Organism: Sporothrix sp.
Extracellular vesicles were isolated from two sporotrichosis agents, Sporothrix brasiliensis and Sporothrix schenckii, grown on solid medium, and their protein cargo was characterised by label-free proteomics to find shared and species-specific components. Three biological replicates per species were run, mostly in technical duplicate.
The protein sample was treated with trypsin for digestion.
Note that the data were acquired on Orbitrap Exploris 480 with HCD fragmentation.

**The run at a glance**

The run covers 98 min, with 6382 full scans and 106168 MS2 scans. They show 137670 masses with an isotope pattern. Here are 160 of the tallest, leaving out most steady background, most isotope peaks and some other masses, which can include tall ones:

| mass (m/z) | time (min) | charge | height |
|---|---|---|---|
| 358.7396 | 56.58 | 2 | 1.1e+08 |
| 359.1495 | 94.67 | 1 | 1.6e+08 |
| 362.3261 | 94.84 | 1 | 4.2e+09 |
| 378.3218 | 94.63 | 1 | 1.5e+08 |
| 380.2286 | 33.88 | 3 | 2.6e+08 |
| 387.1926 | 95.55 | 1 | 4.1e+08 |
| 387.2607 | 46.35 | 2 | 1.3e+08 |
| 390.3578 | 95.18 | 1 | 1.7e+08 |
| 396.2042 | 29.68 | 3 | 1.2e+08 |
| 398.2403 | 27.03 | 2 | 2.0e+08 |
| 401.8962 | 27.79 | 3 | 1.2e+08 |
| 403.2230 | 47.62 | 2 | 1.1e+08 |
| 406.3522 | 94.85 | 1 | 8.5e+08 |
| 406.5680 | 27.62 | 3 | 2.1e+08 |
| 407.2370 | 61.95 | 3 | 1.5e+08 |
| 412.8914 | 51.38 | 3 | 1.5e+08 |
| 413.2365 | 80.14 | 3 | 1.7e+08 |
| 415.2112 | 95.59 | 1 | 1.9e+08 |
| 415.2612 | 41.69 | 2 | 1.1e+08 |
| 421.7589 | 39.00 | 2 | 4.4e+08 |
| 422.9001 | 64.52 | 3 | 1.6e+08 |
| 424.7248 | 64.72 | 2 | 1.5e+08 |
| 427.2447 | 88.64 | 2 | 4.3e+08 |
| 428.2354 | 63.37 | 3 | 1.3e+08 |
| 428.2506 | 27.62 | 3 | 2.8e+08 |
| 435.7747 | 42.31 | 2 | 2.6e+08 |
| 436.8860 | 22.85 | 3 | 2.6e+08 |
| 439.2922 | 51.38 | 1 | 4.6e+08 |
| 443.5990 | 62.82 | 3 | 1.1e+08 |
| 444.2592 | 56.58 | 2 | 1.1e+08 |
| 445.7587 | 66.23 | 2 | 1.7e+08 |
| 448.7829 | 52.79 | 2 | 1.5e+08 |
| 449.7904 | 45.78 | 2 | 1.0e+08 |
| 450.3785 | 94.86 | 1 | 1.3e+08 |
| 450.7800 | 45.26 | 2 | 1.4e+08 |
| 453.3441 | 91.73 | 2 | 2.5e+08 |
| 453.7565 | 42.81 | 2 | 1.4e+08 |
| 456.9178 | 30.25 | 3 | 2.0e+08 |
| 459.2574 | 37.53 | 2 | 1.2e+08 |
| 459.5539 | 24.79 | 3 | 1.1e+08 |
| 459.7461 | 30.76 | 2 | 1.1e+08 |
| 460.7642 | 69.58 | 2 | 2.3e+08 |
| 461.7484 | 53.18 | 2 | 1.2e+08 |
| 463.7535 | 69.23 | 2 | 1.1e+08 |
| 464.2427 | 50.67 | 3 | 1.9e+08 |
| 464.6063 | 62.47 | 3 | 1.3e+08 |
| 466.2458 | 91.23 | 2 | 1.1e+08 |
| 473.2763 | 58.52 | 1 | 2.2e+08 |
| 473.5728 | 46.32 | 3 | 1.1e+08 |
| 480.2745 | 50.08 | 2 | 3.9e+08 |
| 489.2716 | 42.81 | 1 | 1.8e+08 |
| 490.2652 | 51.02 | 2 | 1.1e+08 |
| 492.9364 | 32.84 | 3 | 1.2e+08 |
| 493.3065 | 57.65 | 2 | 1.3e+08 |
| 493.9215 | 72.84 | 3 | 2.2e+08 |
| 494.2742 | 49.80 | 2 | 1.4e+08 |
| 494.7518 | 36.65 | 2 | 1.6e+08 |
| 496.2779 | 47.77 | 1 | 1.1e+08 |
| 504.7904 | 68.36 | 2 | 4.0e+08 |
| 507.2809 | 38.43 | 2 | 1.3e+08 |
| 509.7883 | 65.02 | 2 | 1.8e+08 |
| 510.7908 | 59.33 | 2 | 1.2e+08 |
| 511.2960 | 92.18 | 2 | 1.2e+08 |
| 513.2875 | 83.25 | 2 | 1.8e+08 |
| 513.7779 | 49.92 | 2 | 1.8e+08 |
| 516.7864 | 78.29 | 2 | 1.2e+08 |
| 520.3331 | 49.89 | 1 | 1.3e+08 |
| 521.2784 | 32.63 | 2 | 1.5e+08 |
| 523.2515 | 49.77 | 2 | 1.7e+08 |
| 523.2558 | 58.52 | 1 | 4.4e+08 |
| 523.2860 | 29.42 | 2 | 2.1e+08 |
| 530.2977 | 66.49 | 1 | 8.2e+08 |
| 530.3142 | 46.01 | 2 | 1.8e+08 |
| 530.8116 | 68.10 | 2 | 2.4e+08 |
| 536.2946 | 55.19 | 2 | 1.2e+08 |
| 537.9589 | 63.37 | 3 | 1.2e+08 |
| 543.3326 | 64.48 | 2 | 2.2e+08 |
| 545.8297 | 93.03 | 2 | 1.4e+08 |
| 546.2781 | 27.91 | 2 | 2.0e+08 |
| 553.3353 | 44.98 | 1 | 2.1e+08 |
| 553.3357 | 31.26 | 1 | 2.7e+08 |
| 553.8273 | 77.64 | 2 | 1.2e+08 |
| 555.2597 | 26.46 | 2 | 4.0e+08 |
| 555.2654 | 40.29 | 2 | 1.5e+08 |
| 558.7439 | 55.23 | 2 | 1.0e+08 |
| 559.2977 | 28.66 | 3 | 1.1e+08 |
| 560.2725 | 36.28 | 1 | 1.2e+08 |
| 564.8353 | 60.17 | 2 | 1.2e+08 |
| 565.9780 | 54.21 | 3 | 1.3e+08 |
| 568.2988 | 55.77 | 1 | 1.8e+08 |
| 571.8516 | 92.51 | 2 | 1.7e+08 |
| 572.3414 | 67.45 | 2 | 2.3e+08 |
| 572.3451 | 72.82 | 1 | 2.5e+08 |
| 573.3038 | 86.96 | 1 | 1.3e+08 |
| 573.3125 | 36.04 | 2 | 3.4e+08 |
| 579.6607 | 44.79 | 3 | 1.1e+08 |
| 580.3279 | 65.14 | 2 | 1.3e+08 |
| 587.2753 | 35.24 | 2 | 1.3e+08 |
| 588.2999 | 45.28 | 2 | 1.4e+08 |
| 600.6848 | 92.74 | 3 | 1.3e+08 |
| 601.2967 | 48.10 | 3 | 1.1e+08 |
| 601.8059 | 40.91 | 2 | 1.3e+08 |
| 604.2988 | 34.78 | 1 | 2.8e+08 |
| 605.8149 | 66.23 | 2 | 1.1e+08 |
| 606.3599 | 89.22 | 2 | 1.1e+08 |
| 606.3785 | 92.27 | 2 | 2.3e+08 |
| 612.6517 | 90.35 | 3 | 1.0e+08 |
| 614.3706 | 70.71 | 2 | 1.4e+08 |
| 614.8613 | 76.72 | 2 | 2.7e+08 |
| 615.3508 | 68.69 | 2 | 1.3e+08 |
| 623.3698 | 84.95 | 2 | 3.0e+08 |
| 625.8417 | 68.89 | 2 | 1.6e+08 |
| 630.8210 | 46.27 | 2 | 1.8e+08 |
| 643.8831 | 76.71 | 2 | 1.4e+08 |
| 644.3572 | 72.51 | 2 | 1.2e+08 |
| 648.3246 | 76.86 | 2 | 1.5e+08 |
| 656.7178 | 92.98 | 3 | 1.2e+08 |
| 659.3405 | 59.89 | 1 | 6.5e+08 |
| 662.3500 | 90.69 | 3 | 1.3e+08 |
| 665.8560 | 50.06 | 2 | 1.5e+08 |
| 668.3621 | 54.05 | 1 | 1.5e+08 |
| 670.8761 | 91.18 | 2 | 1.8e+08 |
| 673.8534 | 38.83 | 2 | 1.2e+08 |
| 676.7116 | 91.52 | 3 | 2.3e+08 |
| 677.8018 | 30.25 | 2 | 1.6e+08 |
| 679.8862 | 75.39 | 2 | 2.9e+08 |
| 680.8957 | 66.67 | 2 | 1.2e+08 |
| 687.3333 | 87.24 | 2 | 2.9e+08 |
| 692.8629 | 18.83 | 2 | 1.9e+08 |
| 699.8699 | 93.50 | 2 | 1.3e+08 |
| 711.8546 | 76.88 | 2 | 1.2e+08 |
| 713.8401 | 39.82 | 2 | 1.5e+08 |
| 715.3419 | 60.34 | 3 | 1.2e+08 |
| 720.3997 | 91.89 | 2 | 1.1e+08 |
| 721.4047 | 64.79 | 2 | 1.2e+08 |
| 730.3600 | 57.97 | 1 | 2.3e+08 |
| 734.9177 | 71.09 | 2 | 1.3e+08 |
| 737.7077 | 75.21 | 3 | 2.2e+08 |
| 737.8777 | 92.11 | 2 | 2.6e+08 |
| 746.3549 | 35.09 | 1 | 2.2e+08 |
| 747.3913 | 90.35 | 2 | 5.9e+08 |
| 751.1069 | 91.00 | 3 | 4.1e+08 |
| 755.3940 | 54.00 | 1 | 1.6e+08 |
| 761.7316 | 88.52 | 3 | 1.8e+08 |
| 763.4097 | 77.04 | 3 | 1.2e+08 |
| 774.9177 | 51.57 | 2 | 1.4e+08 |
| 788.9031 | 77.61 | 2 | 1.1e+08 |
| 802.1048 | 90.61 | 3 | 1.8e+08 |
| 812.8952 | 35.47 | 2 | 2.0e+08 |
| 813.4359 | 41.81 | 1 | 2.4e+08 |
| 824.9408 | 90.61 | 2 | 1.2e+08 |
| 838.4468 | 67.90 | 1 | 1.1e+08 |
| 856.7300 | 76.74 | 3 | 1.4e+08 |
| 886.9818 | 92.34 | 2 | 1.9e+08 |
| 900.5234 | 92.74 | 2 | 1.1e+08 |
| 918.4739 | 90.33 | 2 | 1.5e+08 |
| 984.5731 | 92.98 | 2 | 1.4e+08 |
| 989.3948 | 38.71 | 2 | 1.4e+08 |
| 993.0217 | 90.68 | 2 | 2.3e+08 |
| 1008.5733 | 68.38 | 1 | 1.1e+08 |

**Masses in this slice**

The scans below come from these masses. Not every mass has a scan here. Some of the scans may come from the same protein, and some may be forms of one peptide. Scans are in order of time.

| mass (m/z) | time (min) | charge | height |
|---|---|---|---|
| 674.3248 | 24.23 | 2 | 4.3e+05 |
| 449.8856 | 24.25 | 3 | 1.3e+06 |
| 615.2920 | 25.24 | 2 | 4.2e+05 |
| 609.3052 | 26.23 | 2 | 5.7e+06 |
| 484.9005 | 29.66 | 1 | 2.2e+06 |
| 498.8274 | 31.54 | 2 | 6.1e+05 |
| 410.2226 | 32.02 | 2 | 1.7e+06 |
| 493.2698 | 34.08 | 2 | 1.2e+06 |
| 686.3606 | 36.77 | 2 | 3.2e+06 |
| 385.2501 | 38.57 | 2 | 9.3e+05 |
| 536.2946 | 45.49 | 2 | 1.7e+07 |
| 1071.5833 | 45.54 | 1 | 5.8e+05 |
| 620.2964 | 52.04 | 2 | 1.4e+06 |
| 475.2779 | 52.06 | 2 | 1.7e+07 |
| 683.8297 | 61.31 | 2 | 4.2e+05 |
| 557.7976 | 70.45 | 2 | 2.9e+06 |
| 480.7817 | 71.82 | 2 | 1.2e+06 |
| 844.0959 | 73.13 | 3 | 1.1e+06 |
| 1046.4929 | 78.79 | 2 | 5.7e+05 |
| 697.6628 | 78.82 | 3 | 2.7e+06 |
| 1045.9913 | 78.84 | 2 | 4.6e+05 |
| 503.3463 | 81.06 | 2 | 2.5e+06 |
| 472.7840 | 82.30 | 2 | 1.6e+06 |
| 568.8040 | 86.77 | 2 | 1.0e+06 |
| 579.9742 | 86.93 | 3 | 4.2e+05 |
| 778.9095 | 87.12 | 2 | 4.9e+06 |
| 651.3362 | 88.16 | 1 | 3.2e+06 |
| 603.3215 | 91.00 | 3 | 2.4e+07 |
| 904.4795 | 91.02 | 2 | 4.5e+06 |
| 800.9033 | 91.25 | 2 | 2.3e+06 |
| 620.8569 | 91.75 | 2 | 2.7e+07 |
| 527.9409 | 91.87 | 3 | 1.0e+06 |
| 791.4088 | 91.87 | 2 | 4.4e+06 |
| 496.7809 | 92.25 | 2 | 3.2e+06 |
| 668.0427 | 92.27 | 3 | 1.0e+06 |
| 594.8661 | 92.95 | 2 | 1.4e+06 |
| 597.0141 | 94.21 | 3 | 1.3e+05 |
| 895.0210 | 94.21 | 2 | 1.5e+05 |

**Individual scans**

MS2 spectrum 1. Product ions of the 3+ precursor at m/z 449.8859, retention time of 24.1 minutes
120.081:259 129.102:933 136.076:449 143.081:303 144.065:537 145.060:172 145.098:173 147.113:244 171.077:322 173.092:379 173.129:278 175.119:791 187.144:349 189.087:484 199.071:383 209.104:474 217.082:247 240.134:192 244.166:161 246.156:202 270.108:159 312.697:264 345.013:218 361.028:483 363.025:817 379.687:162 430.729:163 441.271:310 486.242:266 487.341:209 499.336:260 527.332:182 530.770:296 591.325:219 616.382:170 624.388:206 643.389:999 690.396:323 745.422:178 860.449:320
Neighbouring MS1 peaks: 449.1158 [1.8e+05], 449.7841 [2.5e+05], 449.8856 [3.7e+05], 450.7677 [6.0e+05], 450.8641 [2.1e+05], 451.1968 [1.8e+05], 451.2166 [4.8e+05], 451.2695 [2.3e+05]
Fragment ions: 175.119 y1 +R; 246.156 y2 +A; 487.341 y4 +LK; 616.382 y5 +E; 745.422 y6 +E; 860.449 y7 +D; 430.729 y7(2+); 530.770 y9(2+) +AE; 217.082 b2 +DT; 486.242 y8-18(2+); 199.071 b2-18; 270.108 b3-18; 189.087 a2
Potential peptides:
  DTAAEDEELKAR 0.99

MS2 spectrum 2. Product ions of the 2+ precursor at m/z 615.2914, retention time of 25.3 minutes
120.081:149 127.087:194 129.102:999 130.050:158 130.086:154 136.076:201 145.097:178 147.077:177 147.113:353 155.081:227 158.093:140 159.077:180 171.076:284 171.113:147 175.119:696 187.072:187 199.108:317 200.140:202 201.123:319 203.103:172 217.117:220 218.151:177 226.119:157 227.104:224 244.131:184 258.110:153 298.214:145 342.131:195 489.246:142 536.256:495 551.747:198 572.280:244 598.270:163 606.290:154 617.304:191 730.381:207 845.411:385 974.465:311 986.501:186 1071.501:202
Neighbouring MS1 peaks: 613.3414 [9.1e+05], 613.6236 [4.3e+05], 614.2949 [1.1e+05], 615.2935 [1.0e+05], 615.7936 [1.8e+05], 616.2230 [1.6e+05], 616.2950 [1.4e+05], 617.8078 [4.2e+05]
Fragment ions: 175.119 y1 +R; 489.246 y4 +EAN; 617.304 y5 +Q; 730.381 y6 +L; 845.411 y7 +D; 974.465 y8 +E; 1071.501 y9 +P; 536.256 y9(2+); 159.077 b2 +GT; 158.093 y1-17; 606.290 precursor-18(2+); 342.131 internal PED
Potential peptides:
  GTPEDLQEANR 0.98

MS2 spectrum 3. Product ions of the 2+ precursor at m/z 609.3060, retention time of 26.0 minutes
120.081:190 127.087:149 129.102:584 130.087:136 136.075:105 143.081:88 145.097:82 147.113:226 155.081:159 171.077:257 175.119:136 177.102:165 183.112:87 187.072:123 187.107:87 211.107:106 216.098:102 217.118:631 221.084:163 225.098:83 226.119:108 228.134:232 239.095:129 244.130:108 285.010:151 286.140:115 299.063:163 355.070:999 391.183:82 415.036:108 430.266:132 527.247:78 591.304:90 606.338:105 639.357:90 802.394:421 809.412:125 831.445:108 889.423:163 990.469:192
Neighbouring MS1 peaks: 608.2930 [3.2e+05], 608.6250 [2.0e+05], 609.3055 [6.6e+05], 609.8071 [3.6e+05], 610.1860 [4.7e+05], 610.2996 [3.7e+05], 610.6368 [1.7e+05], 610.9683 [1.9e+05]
Fragment ions: none made
Potential peptides: not identified

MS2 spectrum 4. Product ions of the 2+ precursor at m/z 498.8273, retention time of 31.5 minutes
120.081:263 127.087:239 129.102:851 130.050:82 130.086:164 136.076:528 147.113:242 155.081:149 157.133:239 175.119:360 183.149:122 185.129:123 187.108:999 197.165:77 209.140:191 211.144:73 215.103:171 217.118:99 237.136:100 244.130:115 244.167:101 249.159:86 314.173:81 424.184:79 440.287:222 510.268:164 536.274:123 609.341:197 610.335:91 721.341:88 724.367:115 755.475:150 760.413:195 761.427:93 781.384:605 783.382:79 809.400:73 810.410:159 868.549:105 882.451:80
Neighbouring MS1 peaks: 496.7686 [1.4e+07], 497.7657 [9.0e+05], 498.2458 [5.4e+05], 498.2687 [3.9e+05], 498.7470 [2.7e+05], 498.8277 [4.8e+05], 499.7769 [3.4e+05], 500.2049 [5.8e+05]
Fragment ions: 147.113 y1 +K; 440.287 y4 +PPV; 755.475 y7 +LTT; 868.549 y8 +L; 129.102 y1-18; 130.086 y1-17
Potential peptides:
  KLLTTPPVK 0.90

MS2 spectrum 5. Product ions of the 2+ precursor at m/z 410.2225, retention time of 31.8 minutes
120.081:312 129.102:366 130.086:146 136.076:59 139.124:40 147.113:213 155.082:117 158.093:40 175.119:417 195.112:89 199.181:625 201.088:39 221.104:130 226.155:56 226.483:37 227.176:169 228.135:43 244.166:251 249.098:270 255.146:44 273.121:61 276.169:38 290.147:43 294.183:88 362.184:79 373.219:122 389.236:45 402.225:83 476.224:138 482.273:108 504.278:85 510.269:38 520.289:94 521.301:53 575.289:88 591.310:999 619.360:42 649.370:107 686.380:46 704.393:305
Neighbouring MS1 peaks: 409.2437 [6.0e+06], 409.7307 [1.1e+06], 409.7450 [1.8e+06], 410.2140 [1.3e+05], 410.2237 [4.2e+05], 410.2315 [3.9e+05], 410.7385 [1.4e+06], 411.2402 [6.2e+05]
Fragment ions: 175.119 y1 +R; 276.169 y2 +T; 373.219 y3 +P; 520.289 y4 +F; 619.360 y5 +V; 201.088 b2 +EA; 158.093 y1-17; 120.081 imm. F
Potential peptides:
  EAVFPTR 0.95

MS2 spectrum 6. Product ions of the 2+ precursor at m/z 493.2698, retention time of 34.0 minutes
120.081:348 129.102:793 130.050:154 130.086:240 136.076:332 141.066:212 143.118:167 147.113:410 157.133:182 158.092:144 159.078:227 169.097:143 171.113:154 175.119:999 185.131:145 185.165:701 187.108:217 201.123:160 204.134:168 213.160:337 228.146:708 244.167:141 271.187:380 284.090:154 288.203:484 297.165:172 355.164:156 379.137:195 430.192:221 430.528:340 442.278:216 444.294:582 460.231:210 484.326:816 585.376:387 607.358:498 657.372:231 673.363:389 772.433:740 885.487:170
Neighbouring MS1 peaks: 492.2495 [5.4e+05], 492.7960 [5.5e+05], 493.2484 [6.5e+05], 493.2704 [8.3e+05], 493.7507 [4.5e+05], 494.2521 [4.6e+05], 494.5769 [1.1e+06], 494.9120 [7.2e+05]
Fragment ions: 175.119 y1 +R; 288.203 y2 +L; 484.326 y4 +PV; 585.376 y5 +T; 158.092 y1-17; 284.090 b3-18; 159.078 a2
Potential peptides:
  EGDVTPVLR 0.99

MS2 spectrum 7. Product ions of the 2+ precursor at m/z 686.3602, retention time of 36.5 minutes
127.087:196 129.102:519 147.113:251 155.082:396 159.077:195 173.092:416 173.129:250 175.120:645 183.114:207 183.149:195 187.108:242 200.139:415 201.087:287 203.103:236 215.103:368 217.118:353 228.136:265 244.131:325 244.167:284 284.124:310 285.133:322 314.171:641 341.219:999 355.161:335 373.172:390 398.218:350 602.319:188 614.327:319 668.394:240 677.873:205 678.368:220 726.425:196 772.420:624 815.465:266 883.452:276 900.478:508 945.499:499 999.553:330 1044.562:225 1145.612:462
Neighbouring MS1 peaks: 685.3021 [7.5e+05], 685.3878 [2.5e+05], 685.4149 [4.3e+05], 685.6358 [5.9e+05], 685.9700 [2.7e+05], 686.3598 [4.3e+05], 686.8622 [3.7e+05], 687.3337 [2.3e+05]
Fragment ions: 147.113 y1 +K; 244.167 y2 +P; 341.219 y3 +P; 602.319 y6 +SSS; 772.420 y8 +GL; 900.478 y9 +Q; 999.553 y10 +V; 215.103 b2 +VD; 373.172 b4 +SA; 129.102 y1-18; 883.452 y9-17; 284.124 b3-18; 355.161 b4-18; 187.108 a2
Potential peptides:
  VDSAVQGLSSSPPK 0.99

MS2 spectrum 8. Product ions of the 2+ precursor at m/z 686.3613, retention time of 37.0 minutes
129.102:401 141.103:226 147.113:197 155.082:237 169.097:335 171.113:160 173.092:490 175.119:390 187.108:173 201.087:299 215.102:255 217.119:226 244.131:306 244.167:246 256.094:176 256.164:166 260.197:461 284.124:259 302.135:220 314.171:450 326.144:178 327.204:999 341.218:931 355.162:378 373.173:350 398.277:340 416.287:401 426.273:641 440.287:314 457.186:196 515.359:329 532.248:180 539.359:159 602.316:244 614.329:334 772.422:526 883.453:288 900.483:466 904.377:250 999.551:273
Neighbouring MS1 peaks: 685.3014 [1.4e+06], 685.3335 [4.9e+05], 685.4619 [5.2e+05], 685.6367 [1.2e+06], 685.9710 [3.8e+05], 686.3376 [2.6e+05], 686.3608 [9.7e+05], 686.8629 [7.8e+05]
The same precursor as scan 7. Recurring here: scan 7's b4, y1, y2, y3, y6, y8, y9 and y10.
Fragment ions: 147.113 y1 +K; 244.167 y2 +P; 341.218 y3 +P; 602.316 y6 +SSS; 772.422 y8 +GL; 900.483 y9 +Q; 999.551 y10 +V; 215.102 b2 +VD; 302.135 b3 +S; 373.173 b4 +A; 129.102 y1-18; 883.453 y9-17; 284.124 b3-18; 355.162 b4-18; 187.108 a2
Potential peptides:
  VDSAVQGLSSSPPK 0.99

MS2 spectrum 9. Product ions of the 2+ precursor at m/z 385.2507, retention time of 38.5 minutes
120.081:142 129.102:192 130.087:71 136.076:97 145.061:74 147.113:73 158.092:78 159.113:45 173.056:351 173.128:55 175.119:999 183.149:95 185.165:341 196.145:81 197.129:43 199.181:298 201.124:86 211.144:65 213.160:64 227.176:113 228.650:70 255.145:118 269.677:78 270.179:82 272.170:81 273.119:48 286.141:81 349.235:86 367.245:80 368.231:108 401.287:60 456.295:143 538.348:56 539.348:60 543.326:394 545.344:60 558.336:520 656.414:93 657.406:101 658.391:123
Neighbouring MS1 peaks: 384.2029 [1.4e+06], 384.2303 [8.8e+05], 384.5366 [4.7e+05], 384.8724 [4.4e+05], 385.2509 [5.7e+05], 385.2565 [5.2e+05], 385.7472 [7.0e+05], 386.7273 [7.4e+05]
Fragment ions: 175.119 y1 +R; 456.295 y4 +PIA; 228.650 y4(2+); 543.326 y5 +S; 272.170 y5(2+); 656.414 y6 +L; 227.176 b2 +LL; 158.092 y1-17; 199.181 a2
Potential peptides:
  LLSPIAR 0.85

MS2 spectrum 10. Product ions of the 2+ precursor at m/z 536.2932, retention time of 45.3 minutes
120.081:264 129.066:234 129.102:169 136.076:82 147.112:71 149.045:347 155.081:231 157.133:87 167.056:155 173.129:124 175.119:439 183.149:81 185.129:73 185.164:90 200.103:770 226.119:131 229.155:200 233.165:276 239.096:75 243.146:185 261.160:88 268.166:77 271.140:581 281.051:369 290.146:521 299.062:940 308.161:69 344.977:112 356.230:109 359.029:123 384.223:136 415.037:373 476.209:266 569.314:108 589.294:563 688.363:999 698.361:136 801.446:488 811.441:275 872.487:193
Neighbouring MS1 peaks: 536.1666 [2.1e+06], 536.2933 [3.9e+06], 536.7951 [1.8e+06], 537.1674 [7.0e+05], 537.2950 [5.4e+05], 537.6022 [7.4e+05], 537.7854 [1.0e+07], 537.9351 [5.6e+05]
Fragment ions: 175.119 y1 +R; 290.146 y2 +D; 476.209 y4 +AD; 589.294 y5 +L; 688.363 y6 +V; 801.446 y7 +I; 872.487 y8 +A; 129.066 b2 +GA; 200.103 b3 +A; 271.140 b4 +A; 384.223 b5 +I; 243.146 a4; 356.230 a5; 157.133 internal AI-28; 185.129 internal AI
Potential peptides:
  GAAAIVLADDR 0.99

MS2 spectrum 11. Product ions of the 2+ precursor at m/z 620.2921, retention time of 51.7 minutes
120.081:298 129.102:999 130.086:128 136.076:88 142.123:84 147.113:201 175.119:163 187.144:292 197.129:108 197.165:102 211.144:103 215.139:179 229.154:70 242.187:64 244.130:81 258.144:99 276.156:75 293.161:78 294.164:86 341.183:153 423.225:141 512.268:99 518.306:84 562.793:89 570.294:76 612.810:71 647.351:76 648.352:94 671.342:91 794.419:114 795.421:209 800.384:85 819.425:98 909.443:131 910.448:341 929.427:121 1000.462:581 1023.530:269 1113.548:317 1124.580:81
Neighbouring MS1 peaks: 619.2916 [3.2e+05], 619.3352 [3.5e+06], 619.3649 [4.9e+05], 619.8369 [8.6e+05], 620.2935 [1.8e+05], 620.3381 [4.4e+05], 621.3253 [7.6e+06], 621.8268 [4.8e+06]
Fragment ions: none made
Potential peptides: no confident match

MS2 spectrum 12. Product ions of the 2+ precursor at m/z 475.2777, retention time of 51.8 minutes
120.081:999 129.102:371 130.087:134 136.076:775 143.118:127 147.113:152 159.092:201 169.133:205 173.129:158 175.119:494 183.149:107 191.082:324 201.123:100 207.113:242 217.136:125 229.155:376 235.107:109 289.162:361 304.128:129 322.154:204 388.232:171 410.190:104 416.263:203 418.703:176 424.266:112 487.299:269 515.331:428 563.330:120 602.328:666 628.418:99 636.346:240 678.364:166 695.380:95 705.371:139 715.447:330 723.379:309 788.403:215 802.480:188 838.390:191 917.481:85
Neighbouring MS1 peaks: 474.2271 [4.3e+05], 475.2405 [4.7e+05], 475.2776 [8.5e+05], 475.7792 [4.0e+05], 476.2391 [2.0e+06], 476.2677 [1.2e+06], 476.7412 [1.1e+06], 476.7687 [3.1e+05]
Fragment ions: 175.119 y1 +R; 416.263 y4 +AAV; 515.331 y5 +V; 628.418 y6 +I; 715.447 y7 +S; 802.480 y8 +S; 235.107 b2 +FS; 304.128 b3-18; 207.113 a2; 120.081 imm. F
Potential peptides:
  FSSIVAAVR 0.99

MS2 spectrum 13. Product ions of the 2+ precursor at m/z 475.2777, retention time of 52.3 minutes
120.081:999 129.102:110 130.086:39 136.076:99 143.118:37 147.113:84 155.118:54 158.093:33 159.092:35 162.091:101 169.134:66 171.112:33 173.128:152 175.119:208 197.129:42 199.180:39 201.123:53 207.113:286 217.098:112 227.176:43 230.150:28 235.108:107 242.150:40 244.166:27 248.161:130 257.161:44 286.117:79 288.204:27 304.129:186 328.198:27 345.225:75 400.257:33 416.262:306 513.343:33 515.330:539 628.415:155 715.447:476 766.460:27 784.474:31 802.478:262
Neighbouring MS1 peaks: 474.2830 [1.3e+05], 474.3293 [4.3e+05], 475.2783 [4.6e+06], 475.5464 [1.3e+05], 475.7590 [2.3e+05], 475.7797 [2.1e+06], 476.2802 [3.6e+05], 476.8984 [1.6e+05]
The same precursor as scan 12. Shared peaks include that scan's b2, y1, y4, y5, y6, y7 and y8.
Fragment ions: 175.119 y1 +R; 345.225 y3 +AV; 416.262 y4 +A; 515.330 y5 +V; 628.415 y6 +I; 715.447 y7 +S; 802.478 y8 +S; 235.108 b2 +FS; 158.093 y1-17; 257.161 y2-17; 328.198 y3-17; 784.474 y8-18; 217.098 b2-18; 304.129 b3-18; 207.113 a2; 143.118 internal VA-28; 171.112 internal VA; 173.128 internal SI-28; 201.123 internal SI; 242.150 internal VAA; 120.081 imm. F
Potential peptides:
  FSSIVAAVR 0.99

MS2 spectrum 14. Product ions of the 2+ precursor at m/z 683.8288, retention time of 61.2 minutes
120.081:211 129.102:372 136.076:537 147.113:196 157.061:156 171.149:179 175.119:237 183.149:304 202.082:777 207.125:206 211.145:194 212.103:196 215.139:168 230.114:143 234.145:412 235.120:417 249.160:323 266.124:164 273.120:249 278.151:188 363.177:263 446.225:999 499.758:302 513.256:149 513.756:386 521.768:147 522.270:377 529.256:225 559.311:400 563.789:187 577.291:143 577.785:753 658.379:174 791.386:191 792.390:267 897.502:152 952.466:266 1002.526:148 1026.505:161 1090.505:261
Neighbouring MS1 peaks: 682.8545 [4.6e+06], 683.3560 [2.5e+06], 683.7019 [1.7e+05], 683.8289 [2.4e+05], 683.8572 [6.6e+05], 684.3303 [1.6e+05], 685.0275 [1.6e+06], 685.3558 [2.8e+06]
Fragment ions: 175.119 y1 +R; 1090.505 y9; 273.120 y2-17; 249.160 a2; 136.076 imm. Y
Potential peptides:
  YINSELDELDR 0.60

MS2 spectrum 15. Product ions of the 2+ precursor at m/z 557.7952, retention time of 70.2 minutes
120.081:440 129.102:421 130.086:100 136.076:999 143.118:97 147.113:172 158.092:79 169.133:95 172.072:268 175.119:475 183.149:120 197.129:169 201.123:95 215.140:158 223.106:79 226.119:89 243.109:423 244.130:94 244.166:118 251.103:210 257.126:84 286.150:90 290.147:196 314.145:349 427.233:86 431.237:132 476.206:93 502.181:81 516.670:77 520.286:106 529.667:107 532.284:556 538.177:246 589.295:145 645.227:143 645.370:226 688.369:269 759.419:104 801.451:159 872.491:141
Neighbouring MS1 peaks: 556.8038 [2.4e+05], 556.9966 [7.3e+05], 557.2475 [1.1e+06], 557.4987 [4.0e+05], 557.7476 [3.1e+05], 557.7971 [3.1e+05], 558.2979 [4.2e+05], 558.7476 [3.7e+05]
Against scan 10, this peptide measures about 43.00 Da heavier. Shared peaks include that scan's y1, y2, y4, y5, y6, y7 and y8. Shifted by that mass: scan 10's b2 to 172.072, b3 to 243.109, b4 to 314.145, b5 to 427.233.
Fragment ions: 175.119 y1 +R; 290.147 y2 +D; 476.206 y4 +AD; 589.295 y5 +L; 688.369 y6 +V; 801.451 y7 +I; 872.491 y8 +A; 172.072 b2 +[+43.0058]-GA; 243.109 b3 +A; 314.145 b4 +A; 427.233 b5 +I; 158.092 y1-17; 286.150 y5-18(2+)
Potential peptides:
  [+43.0058]-GAAAIVLADDR 0.85

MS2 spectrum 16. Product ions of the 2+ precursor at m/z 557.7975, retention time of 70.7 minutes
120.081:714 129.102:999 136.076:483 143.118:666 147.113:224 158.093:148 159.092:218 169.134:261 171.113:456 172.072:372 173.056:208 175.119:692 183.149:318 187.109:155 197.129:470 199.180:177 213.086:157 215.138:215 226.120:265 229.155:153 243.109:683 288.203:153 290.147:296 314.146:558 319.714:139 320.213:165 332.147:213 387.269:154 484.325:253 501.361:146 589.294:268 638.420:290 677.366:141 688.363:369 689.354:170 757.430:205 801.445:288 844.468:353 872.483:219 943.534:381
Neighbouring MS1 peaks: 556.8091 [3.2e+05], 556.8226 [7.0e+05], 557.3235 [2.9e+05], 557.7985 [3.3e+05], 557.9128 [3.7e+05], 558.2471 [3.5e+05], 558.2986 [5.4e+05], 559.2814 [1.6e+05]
Same precursor as scan 15. The peaks in common include scan 15's b3, b4, y1, y2, y5, y6, y7 and y8.
Fragment ions: 175.119 y1 +R; 290.147 y2 +D; 589.294 y5 +LAD; 688.363 y6 +V; 801.445 y7 +I; 872.483 y8 +A; 172.072 b2 +[+43.0058]-GA; 243.109 b3 +A; 314.146 b4 +A; 158.093 y1-17
Potential peptides:
  [+43.0058]-GAAAIVLADDR 0.85

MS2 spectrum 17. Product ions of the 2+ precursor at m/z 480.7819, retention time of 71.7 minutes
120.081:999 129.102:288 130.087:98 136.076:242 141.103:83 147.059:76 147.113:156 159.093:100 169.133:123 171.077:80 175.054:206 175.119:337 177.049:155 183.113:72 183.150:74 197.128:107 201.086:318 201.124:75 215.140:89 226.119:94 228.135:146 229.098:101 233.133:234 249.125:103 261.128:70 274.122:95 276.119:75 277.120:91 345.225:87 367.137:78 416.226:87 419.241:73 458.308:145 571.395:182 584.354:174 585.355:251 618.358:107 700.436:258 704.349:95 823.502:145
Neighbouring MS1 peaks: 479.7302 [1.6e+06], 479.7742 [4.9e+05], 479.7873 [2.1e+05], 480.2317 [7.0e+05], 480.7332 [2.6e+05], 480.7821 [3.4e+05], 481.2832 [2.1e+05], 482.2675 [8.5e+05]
Fragment ions: 175.119 y1 +R; 345.225 y3 +GI; 458.308 y4 +L; 571.395 y5 +I; 700.436 y6 +E; 261.128 b2 +M[+15.9949]L; 197.128 b2-64; 233.133 a2
Potential peptides:
  M[+15.9949]LEILGIR 0.99

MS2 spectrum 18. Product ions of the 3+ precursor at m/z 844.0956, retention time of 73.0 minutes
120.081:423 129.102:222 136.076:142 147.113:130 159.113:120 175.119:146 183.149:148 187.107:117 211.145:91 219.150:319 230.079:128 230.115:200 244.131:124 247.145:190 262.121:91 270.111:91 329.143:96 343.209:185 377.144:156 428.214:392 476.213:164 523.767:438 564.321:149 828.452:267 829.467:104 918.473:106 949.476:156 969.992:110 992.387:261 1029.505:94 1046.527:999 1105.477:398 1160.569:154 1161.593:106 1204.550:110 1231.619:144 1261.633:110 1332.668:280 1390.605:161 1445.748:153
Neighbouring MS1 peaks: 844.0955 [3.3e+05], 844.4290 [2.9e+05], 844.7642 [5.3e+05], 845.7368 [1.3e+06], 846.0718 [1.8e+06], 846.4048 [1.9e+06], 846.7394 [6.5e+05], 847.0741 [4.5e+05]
Fragment ions: 175.119 y1 +R; 343.209 y3 +PA; 918.473 y8; 1046.527 y9 +Q; 523.767 y9(2+); 1160.569 y10 +N; 1231.619 y11 +A; 1332.668 y12 +T; 1445.748 y13 +L; 828.452 y15(2+) +PI; 247.145 b2 +VF; 476.213 b4 +ND; 1029.505 y9-17; 969.992 y18-17(2+); 219.150 a2; 183.149 internal PI-28; 211.145 internal PI; 230.079 internal ND; 262.121 internal FN; 270.111 internal GDP; 329.143 internal NDV; 377.144 internal FND; 120.081 imm. F
Potential peptides:
  VFNDVQGDPILTANQFDANKPAR 0.99

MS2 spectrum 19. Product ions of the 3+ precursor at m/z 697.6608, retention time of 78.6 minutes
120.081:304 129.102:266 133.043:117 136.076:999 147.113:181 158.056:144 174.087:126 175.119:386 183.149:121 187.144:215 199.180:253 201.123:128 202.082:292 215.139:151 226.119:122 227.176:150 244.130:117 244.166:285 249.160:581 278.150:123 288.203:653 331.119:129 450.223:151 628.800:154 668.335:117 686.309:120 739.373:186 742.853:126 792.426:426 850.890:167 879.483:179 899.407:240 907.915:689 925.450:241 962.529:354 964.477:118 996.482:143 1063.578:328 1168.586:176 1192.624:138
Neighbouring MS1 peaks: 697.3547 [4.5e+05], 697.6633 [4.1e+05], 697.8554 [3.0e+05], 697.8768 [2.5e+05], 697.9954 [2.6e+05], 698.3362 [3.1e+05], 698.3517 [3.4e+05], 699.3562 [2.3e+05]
Fragment ions: 175.119 y1 +R; 450.223 y6(2+); 628.800 y9(2+) +ELD; 686.309 y10(2+) +D; 742.853 y11(2+) +L; 850.890 y13(2+) +SE; 907.915 y14(2+) +N; 899.407 y14-17(2+); 249.160 a2; 120.081 imm. F; 136.076 imm. Y
Potential peptides:
  YINSELDELDREEFYR 0.90

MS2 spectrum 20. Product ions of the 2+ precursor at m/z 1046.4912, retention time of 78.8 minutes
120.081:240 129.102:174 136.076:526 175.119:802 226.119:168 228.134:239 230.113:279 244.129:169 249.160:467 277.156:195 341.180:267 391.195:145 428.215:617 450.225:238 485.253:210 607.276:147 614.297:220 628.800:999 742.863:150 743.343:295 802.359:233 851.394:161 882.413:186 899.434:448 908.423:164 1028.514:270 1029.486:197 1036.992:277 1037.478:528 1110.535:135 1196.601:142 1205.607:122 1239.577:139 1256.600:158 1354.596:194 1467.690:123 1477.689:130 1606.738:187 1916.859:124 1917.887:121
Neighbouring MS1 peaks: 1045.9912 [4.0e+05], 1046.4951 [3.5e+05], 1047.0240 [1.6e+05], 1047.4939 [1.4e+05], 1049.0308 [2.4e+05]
Fragment ions: 175.119 y1 +R; 485.253 y3 +FY; 614.297 y4 +E; 743.343 y5 +E; 899.434 y6 +R; 1256.600 y9 +ELD; 628.800 y9(2+); 742.863 y11(2+) +LD; 277.156 b2 +YI; 391.195 b3 +N; 607.276 b5 +SE; 1477.689 b12; 1606.738 b13 +E; 1916.859 b15 +FY; 882.413 y6-17; 1110.535 y8-17; 1239.577 y9-17; 1354.596 y10-17; 1467.690 y11-17; 249.160 a2; 1036.992 precursor-18(2+); 1037.478 precursor-17(2+); 228.134 internal IN; 120.081 imm. F; 136.076 imm. Y
Potential peptides:
  YINSELDELDREEFYR selected as M+1 0.99

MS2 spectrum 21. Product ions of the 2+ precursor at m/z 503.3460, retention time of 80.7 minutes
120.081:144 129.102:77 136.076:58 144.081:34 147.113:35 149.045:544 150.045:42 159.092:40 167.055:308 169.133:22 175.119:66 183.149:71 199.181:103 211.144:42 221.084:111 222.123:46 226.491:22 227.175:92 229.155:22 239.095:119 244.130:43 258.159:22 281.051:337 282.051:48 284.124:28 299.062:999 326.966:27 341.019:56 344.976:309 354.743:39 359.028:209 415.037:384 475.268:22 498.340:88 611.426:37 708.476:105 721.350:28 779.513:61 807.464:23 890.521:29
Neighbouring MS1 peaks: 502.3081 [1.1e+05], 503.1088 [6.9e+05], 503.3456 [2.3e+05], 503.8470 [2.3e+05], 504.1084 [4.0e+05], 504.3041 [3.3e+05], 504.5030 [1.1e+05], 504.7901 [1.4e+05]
Fragment ions: 175.119 y1 +R; 498.340 y4 +LIP; 611.426 y5 +I; 708.476 y6 +P; 354.743 y6(2+); 779.513 y7 +A; 227.175 b2 +LL; 199.181 a2
Potential peptides:
  LLAPILIPR 0.90

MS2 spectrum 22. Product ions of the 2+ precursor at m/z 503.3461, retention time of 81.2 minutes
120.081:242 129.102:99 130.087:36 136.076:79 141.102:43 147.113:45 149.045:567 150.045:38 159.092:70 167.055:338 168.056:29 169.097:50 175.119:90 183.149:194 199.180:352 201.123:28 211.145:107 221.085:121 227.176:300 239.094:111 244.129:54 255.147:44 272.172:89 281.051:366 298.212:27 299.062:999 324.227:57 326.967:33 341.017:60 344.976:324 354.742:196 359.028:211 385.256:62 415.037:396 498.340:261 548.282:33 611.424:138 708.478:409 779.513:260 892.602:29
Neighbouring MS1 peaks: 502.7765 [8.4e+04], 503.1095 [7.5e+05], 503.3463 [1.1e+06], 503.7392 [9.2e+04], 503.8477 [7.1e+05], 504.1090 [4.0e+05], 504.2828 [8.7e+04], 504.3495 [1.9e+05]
Same precursor as scan 21. Shared peaks include that scan's b2, y1, y4, y5, y6, y6(2+) and y7.
Fragment ions: 175.119 y1 +R; 272.172 y2 +P; 385.256 y3 +I; 498.340 y4 +L; 611.424 y5 +I; 708.478 y6 +P; 354.742 y6(2+); 779.513 y7 +A; 892.602 y8 +L; 227.176 b2 +LL; 298.212 b3 +A; 255.147 y2-17; 199.180 a2; 324.227 internal PIL
Potential peptides:
  LLAPILIPR 0.99

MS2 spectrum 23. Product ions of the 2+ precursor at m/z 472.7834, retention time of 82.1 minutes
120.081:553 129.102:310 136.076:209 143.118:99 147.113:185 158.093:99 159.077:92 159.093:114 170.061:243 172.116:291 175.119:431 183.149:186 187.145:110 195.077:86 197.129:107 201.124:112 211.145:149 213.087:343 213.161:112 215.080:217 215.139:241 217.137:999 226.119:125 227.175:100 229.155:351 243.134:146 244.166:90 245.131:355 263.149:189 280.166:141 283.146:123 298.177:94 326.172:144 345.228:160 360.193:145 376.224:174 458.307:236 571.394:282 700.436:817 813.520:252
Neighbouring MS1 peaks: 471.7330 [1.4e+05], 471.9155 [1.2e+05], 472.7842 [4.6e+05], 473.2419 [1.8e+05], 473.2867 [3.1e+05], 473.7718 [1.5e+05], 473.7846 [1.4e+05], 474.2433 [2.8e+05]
Against scan 17, the neutral mass is about 16.00 Da lighter. Recurring here: that scan's y1, y3, y4, y5 and y6. Shifted by that mass: that scan's b2 to 245.131.
Fragment ions: 175.119 y1 +R; 345.228 y3 +GI; 458.307 y4 +L; 571.394 y5 +I; 700.436 y6 +E; 813.520 y7 +L; 245.131 b2 +ML; 158.093 y1-17; 217.137 a2
Potential peptides:
  MLEILGIR 0.99

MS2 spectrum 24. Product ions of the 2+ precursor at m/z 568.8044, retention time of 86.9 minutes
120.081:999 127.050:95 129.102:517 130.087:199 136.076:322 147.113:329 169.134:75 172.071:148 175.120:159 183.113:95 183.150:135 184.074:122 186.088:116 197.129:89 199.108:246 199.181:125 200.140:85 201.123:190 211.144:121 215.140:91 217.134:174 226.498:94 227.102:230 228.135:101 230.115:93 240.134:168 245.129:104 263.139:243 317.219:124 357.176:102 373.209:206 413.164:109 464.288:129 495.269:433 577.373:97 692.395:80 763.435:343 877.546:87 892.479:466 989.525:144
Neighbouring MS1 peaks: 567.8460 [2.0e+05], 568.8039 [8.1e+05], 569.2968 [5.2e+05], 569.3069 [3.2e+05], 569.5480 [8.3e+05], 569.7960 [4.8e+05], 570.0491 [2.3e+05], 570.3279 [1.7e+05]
Fragment ions: 147.113 y1 +K; 317.219 y3 +GL; 464.288 y4 +F; 577.373 y5 +I; 692.395 y6 +D; 763.435 y7 +A; 892.479 y8 +E; 989.525 y9 +P; 495.269 y9(2+); 245.129 b2 +FP; 129.102 y1-18; 130.087 y1-17; 217.134 a2; 199.108 internal PE-28; 227.102 internal PE; 413.164 internal PEAD; 120.081 imm. F
Potential peptides:
  FPEADIFGLK 0.99

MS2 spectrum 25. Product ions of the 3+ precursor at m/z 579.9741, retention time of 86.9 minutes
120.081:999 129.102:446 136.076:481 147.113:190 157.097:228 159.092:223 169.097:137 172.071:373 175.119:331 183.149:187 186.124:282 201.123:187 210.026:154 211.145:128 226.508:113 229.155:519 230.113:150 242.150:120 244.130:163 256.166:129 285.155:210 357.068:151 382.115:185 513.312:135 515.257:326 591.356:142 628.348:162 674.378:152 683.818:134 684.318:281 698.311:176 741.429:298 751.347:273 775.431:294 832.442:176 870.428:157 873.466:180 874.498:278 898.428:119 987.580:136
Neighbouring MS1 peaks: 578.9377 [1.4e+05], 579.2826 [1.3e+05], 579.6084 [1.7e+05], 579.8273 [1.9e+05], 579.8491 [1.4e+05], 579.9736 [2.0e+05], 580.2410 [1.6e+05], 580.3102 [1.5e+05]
Fragment ions: 175.119 y1 +R; 513.312 y4 +LQP; 628.348 y5 +D; 741.429 y6 +L; 987.580 y8 +FV; 751.347 b6; 898.428 b7 +F; 870.428 a7; 120.081 imm. F; 136.076 imm. Y
Potential peptides:
  RGYPYNFVLDLQPR 0.90

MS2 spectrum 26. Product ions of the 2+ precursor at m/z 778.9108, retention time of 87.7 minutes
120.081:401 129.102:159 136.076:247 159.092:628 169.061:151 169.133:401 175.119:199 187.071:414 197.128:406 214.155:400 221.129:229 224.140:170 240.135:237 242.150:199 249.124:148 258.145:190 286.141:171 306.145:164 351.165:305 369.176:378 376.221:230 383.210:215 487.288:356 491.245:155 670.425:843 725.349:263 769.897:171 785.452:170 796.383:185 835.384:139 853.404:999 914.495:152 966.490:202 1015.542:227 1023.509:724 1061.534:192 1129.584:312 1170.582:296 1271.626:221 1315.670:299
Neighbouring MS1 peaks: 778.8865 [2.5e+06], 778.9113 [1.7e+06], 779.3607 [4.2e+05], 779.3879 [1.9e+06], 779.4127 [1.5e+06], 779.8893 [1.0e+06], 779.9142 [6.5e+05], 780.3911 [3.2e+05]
Fragment ions: 175.119 y1 +R; 670.425 y6; 785.452 y7 +D; 914.495 y8 +E; 1015.542 y9 +T; 1129.584 y10 +N; 1315.670 y11 +W; 242.150 b2 +QL; 224.140 b2-18; 214.155 a2; 769.897 precursor-18(2+); 159.092 imm. W
Potential peptides:
  QLWNTEDPTALLR 0.99
Further peaks fit a co-eluting peptide: EGVTFGIGASFDTQK/2 at m/z 778.88, with 187.071 b2; 286.141 b3; 376.221 y3; 491.245 y4; 725.349 y6; 796.383 y7; 853.404 y8; 966.490 y9; 1023.509 y10; 1170.582 y11; 1271.626 y12

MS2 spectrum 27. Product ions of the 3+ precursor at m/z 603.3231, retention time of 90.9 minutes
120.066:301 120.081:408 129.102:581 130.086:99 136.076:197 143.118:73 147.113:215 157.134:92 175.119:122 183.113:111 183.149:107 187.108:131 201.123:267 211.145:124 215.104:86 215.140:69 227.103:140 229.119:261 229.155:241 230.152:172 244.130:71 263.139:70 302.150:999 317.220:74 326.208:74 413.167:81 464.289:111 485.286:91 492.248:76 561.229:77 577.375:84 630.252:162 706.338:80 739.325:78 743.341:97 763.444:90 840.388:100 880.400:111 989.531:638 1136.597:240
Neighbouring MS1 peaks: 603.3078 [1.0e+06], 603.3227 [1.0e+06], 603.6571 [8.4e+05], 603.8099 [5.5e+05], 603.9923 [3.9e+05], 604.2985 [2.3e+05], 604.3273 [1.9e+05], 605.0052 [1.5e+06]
Against scan 24, the neutral mass is about 671.35 Da heavier. The peaks in common include scan 24's y1, y3, y4, y5, y7 and y9.
Fragment ions: 147.113 y1 +K; 317.220 y3 +GL; 464.289 y4 +F; 577.375 y5 +I; 763.444 y7 +AD; 989.531 y9 +PE; 1136.597 y10 +F; 229.119 b2 +ID; 129.102 y1-18; 130.086 y1-17; 201.123 a2; 413.167 internal PEAD; 492.248 internal DTKF; 120.081 imm. F
Potential peptides:
  IDVDTKFPEADIFGLK 0.99

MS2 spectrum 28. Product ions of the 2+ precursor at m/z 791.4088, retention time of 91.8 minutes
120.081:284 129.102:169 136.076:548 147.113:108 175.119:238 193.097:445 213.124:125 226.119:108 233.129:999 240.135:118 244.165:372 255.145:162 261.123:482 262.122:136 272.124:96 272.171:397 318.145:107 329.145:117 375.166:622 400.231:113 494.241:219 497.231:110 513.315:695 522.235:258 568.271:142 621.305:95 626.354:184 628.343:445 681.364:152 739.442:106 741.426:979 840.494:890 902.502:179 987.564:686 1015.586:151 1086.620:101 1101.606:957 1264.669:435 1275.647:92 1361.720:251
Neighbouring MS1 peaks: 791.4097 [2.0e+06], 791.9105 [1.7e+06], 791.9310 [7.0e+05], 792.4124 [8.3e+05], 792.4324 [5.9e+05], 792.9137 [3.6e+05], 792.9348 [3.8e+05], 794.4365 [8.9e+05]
Relative to scan 25, the neutral mass is about 156.10 Da lighter. Shared peaks include scan 25's y1, y4, y5, y6 and y8.
Fragment ions: 175.119 y1 +R; 272.171 y2 +P; 400.231 y3 +Q; 513.315 y4 +L; 628.343 y5 +D; 741.426 y6 +L; 840.494 y7 +V; 987.564 y8 +F; 1101.606 y9 +N; 1264.669 y10 +Y; 1361.720 y11 +P; 681.364 y11(2+); 318.145 b3 +GYP; 255.145 y2-17; 193.097 a2; 226.119 internal QP; 233.129 internal YP-28; 261.123 internal YP; 375.166 internal PYN; 522.235 internal PYNF; 621.305 internal PYNFV; 120.081 imm. F; 136.076 imm. Y
Potential peptides:
  GYPYNFVLDLQPR 0.99

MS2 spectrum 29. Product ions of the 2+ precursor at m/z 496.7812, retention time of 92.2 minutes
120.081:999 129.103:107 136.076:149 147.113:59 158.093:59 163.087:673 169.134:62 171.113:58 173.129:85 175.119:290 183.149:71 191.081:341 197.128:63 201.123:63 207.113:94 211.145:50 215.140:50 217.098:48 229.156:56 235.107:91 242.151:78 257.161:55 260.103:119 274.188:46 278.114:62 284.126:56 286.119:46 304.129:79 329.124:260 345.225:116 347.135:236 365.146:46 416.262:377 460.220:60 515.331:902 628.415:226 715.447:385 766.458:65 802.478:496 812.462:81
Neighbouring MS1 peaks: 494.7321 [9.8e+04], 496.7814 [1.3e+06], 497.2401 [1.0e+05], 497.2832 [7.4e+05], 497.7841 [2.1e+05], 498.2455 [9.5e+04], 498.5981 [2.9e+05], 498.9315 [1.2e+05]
Relative to scan 12, the neutral mass is about 43.01 Da heavier. Recurring here: that scan's y1, y4, y5, y6, y7 and y8. Moved by the same mass: that scan's b2 to 278.114.
Fragment ions: 175.119 y1 +R; 274.188 y2 +V; 345.225 y3 +A; 416.262 y4 +A; 515.331 y5 +V; 628.415 y6 +I; 715.447 y7 +S; 802.478 y8 +S; 191.081 b1 +[+43.0058]-F; 278.114 b2 +S; 365.146 b3 +S; 158.093 y1-17; 257.161 y2-17; 260.103 b2-18; 347.135 b3-18; 460.220 b4-18; 163.087 a1; 171.113 internal VA; 173.129 internal SI-28; 201.123 internal SI; 242.151 internal VAA; 120.081 imm. F
Potential peptides:
  [+43.0058]-FSSIVAAVR 0.90

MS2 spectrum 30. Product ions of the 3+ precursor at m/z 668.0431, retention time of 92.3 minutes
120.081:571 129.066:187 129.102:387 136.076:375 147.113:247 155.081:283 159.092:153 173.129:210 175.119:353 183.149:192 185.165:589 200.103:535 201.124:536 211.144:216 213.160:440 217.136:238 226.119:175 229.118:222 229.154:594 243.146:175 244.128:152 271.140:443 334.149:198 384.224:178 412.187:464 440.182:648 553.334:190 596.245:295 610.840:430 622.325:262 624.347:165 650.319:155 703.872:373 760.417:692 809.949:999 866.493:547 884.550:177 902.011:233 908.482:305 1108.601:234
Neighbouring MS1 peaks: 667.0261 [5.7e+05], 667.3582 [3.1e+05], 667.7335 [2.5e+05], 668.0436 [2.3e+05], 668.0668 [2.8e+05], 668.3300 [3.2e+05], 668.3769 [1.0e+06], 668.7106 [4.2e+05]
Relative to scan 10, this peptide measures about 930.54 Da heavier. The peaks in common include that scan's b2, b3, b4, b5 and y1.
Fragment ions: 175.119 y1 +R; 610.840 y11(2+); 703.872 y13(2+) +AD; 760.417 y14(2+) +L; 809.949 y15(2+) +V; 866.493 y16(2+) +I; 902.011 y17(2+) +A; 129.066 b2 +GA; 200.103 b3 +A; 271.140 b4 +A; 384.224 b5 +I; 243.146 a4; 173.129 internal SI-28; 185.165 internal IV-28; 201.124 internal SI; 213.160 internal IV; 120.081 imm. F
Potential peptides:
  GAAAIVLADDRFSSIVAAVR 0.90

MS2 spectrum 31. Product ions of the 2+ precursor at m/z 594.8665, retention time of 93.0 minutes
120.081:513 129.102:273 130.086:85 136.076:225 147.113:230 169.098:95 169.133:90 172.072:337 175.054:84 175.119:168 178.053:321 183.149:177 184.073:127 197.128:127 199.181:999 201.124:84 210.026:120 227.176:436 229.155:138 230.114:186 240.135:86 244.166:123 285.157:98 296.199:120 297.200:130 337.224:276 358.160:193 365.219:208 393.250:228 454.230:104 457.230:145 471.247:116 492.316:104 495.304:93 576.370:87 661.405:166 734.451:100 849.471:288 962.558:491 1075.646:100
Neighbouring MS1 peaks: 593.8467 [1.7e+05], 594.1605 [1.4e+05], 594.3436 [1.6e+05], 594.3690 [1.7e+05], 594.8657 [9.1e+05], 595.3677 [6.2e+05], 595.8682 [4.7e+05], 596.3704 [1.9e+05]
Fragment ions: 147.113 y1 +K; 393.250 y3 +FV; 492.316 y4 +V; 734.451 y6 +EL; 849.471 y7 +D; 962.558 y8 +L; 1075.646 y9 +L; 227.176 b2 +LL; 129.102 y1-18; 130.086 y1-17; 229.155 y2-17; 199.181 a2; 358.160 internal LDE; 457.230 internal DELV; 471.247 internal LLDE; 120.081 imm. F
Potential peptides:
  LLLDELVFVK 0.99

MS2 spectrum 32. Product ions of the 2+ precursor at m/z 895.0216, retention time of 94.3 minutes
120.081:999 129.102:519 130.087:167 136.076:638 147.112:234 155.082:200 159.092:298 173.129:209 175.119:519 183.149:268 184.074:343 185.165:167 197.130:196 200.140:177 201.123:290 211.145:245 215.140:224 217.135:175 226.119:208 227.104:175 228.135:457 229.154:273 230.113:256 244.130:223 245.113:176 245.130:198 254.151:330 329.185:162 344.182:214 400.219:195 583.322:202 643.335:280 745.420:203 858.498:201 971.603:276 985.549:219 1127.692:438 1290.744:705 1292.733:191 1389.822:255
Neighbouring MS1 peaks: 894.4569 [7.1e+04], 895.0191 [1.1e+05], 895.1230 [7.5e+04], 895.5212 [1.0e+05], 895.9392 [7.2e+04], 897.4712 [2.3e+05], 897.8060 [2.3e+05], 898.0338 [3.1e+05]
Fragment ions: 175.119 y1 +R; 745.420 y6; 858.498 y7 +L; 971.603 y8 +L; 1127.692 y10 +GV; 1290.744 y11 +Y; 1389.822 y12 +V; 400.219 b4; 155.082 b2-18; 254.151 b3-18; 329.185 internal TVQ; 136.076 imm. Y
Potential peptides:
  ATVQVYGVLLNTLLER 0.90

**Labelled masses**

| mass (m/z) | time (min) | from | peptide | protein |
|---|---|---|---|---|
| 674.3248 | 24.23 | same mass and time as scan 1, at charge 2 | DTAAEDEELKAR | VMA8 |
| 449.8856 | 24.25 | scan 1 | DTAAEDEELKAR | VMA8 |
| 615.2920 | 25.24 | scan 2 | GTPEDLQEANR | GGA2 |
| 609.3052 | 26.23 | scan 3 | no label | - |
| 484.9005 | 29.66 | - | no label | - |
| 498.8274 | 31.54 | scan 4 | KLLTTPPVK | DUF6699 domain-containing protein (A0ABP0DA03) |
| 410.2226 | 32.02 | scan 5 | EAVFPTR | VMA8 |
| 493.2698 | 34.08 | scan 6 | EGDVTPVLR | NCA2 |
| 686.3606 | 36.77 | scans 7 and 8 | VDSAVQGLSSSPPK | DUF6699 domain-containing protein (A0ABP0DA03) |
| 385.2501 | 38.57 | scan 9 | LLSPIAR | NCA2 |
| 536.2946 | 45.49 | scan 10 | GAAAIVLADDR | cta3 |
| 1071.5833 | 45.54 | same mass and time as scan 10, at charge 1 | GAAAIVLADDR | cta3 |
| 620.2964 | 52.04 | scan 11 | no label | - |
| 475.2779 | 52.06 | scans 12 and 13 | FSSIVAAVR | cta3 |
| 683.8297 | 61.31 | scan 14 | YINSELDELDR (uncertain) | VMA8, if the peptide is right |
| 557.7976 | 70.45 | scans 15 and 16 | [+43.0058]-GAAAIVLADDR | cta3 |
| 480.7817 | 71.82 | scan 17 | M[+15.9949]LEILGIR | NHX1 |
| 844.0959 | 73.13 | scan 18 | VFNDVQGDPILTANQFDANKPAR | NCA2 |
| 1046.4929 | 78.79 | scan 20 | YINSELDELDREEFYR selected as M+1 | VMA8 |
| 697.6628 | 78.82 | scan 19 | YINSELDELDREEFYR | VMA8 |
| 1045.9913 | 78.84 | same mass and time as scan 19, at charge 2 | YINSELDELDREEFYR | VMA8 |
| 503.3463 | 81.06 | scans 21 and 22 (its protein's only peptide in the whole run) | LLAPILIPR | Peptide hydrolase (A0ABP0ALZ9) (rests on one peptide) |
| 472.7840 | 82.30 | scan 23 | MLEILGIR | NHX1 |
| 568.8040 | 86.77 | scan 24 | FPEADIFGLK | IRC22 |
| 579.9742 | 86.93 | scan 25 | RGYPYNFVLDLQPR | IRC22 |
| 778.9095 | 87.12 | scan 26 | QLWNTEDPTALLR | NHX1 |
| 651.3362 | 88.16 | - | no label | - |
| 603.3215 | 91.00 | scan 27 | IDVDTKFPEADIFGLK | IRC22 |
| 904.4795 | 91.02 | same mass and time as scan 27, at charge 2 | IDVDTKFPEADIFGLK | IRC22 |
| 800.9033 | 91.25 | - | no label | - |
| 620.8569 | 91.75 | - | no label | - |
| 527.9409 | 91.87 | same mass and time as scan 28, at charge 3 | GYPYNFVLDLQPR | IRC22 |
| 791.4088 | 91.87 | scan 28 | GYPYNFVLDLQPR | IRC22 |
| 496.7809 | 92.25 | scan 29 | [+43.0058]-FSSIVAAVR | cta3 |
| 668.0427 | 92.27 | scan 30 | GAAAIVLADDRFSSIVAAVR | cta3 |
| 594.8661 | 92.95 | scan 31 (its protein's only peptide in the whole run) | LLLDELVFVK | LSM3 (rests on one peptide) |
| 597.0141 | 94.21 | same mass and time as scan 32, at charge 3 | ATVQVYGVLLNTLLER | NCA2 |
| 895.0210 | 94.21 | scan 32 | ATVQVYGVLLNTLLER | NCA2 |

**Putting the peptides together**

- Scans 1, 5, 19 and 20: 3 peptides of H(+)-transporting V1 sector ATPase subunit D (VMA8, A0ABP0AVL9, Sporothrix eucalyptigena). These scans cover residues 8-14, 189-204 and 215-226 of its 260 residues. Scan 14 may belong here too.
- Scans 4, 7 and 8: 2 peptides of DUF6699 domain-containing protein (SEPCBS119000_001315, A0ABP0DA03, Sporothrix epigloea). These scans cover residues 7-20 and 76-84 of its 169 residues.
- Scans 6, 9, 18 and 32: 4 peptides of Nuclear control of ATPase protein 2 (NCA2, A0ABP0C914, Sporothrix eucalyptigena). These scans cover residues 166-181, 277-283, 367-389 and 538-546 of its 723 residues.
- Scans 10, 12, 13, 15, 16, 29 and 30: 3 peptides of P-type Na(+) transporter (cta3, A0ABP0DS30, Sporothrix epigloea). These scans cover residues 777-796 of its 1083 residues.
- Scans 17, 23 and 26: 2 peptides of Sodium/hydrogen exchanger (NHX1, A0ABP0DD40, Sporothrix epigloea). These scans cover residues 458-465 and 662-674 of its 1275 residues.
- Scans 24, 25, 27 and 28: 4 peptides of Increased recombination centers protein 22 (IRC22, A0ABP0CNX3, Sporothrix eucalyptigena). These scans cover residues 36-51 and 120-133 of its 272 residues.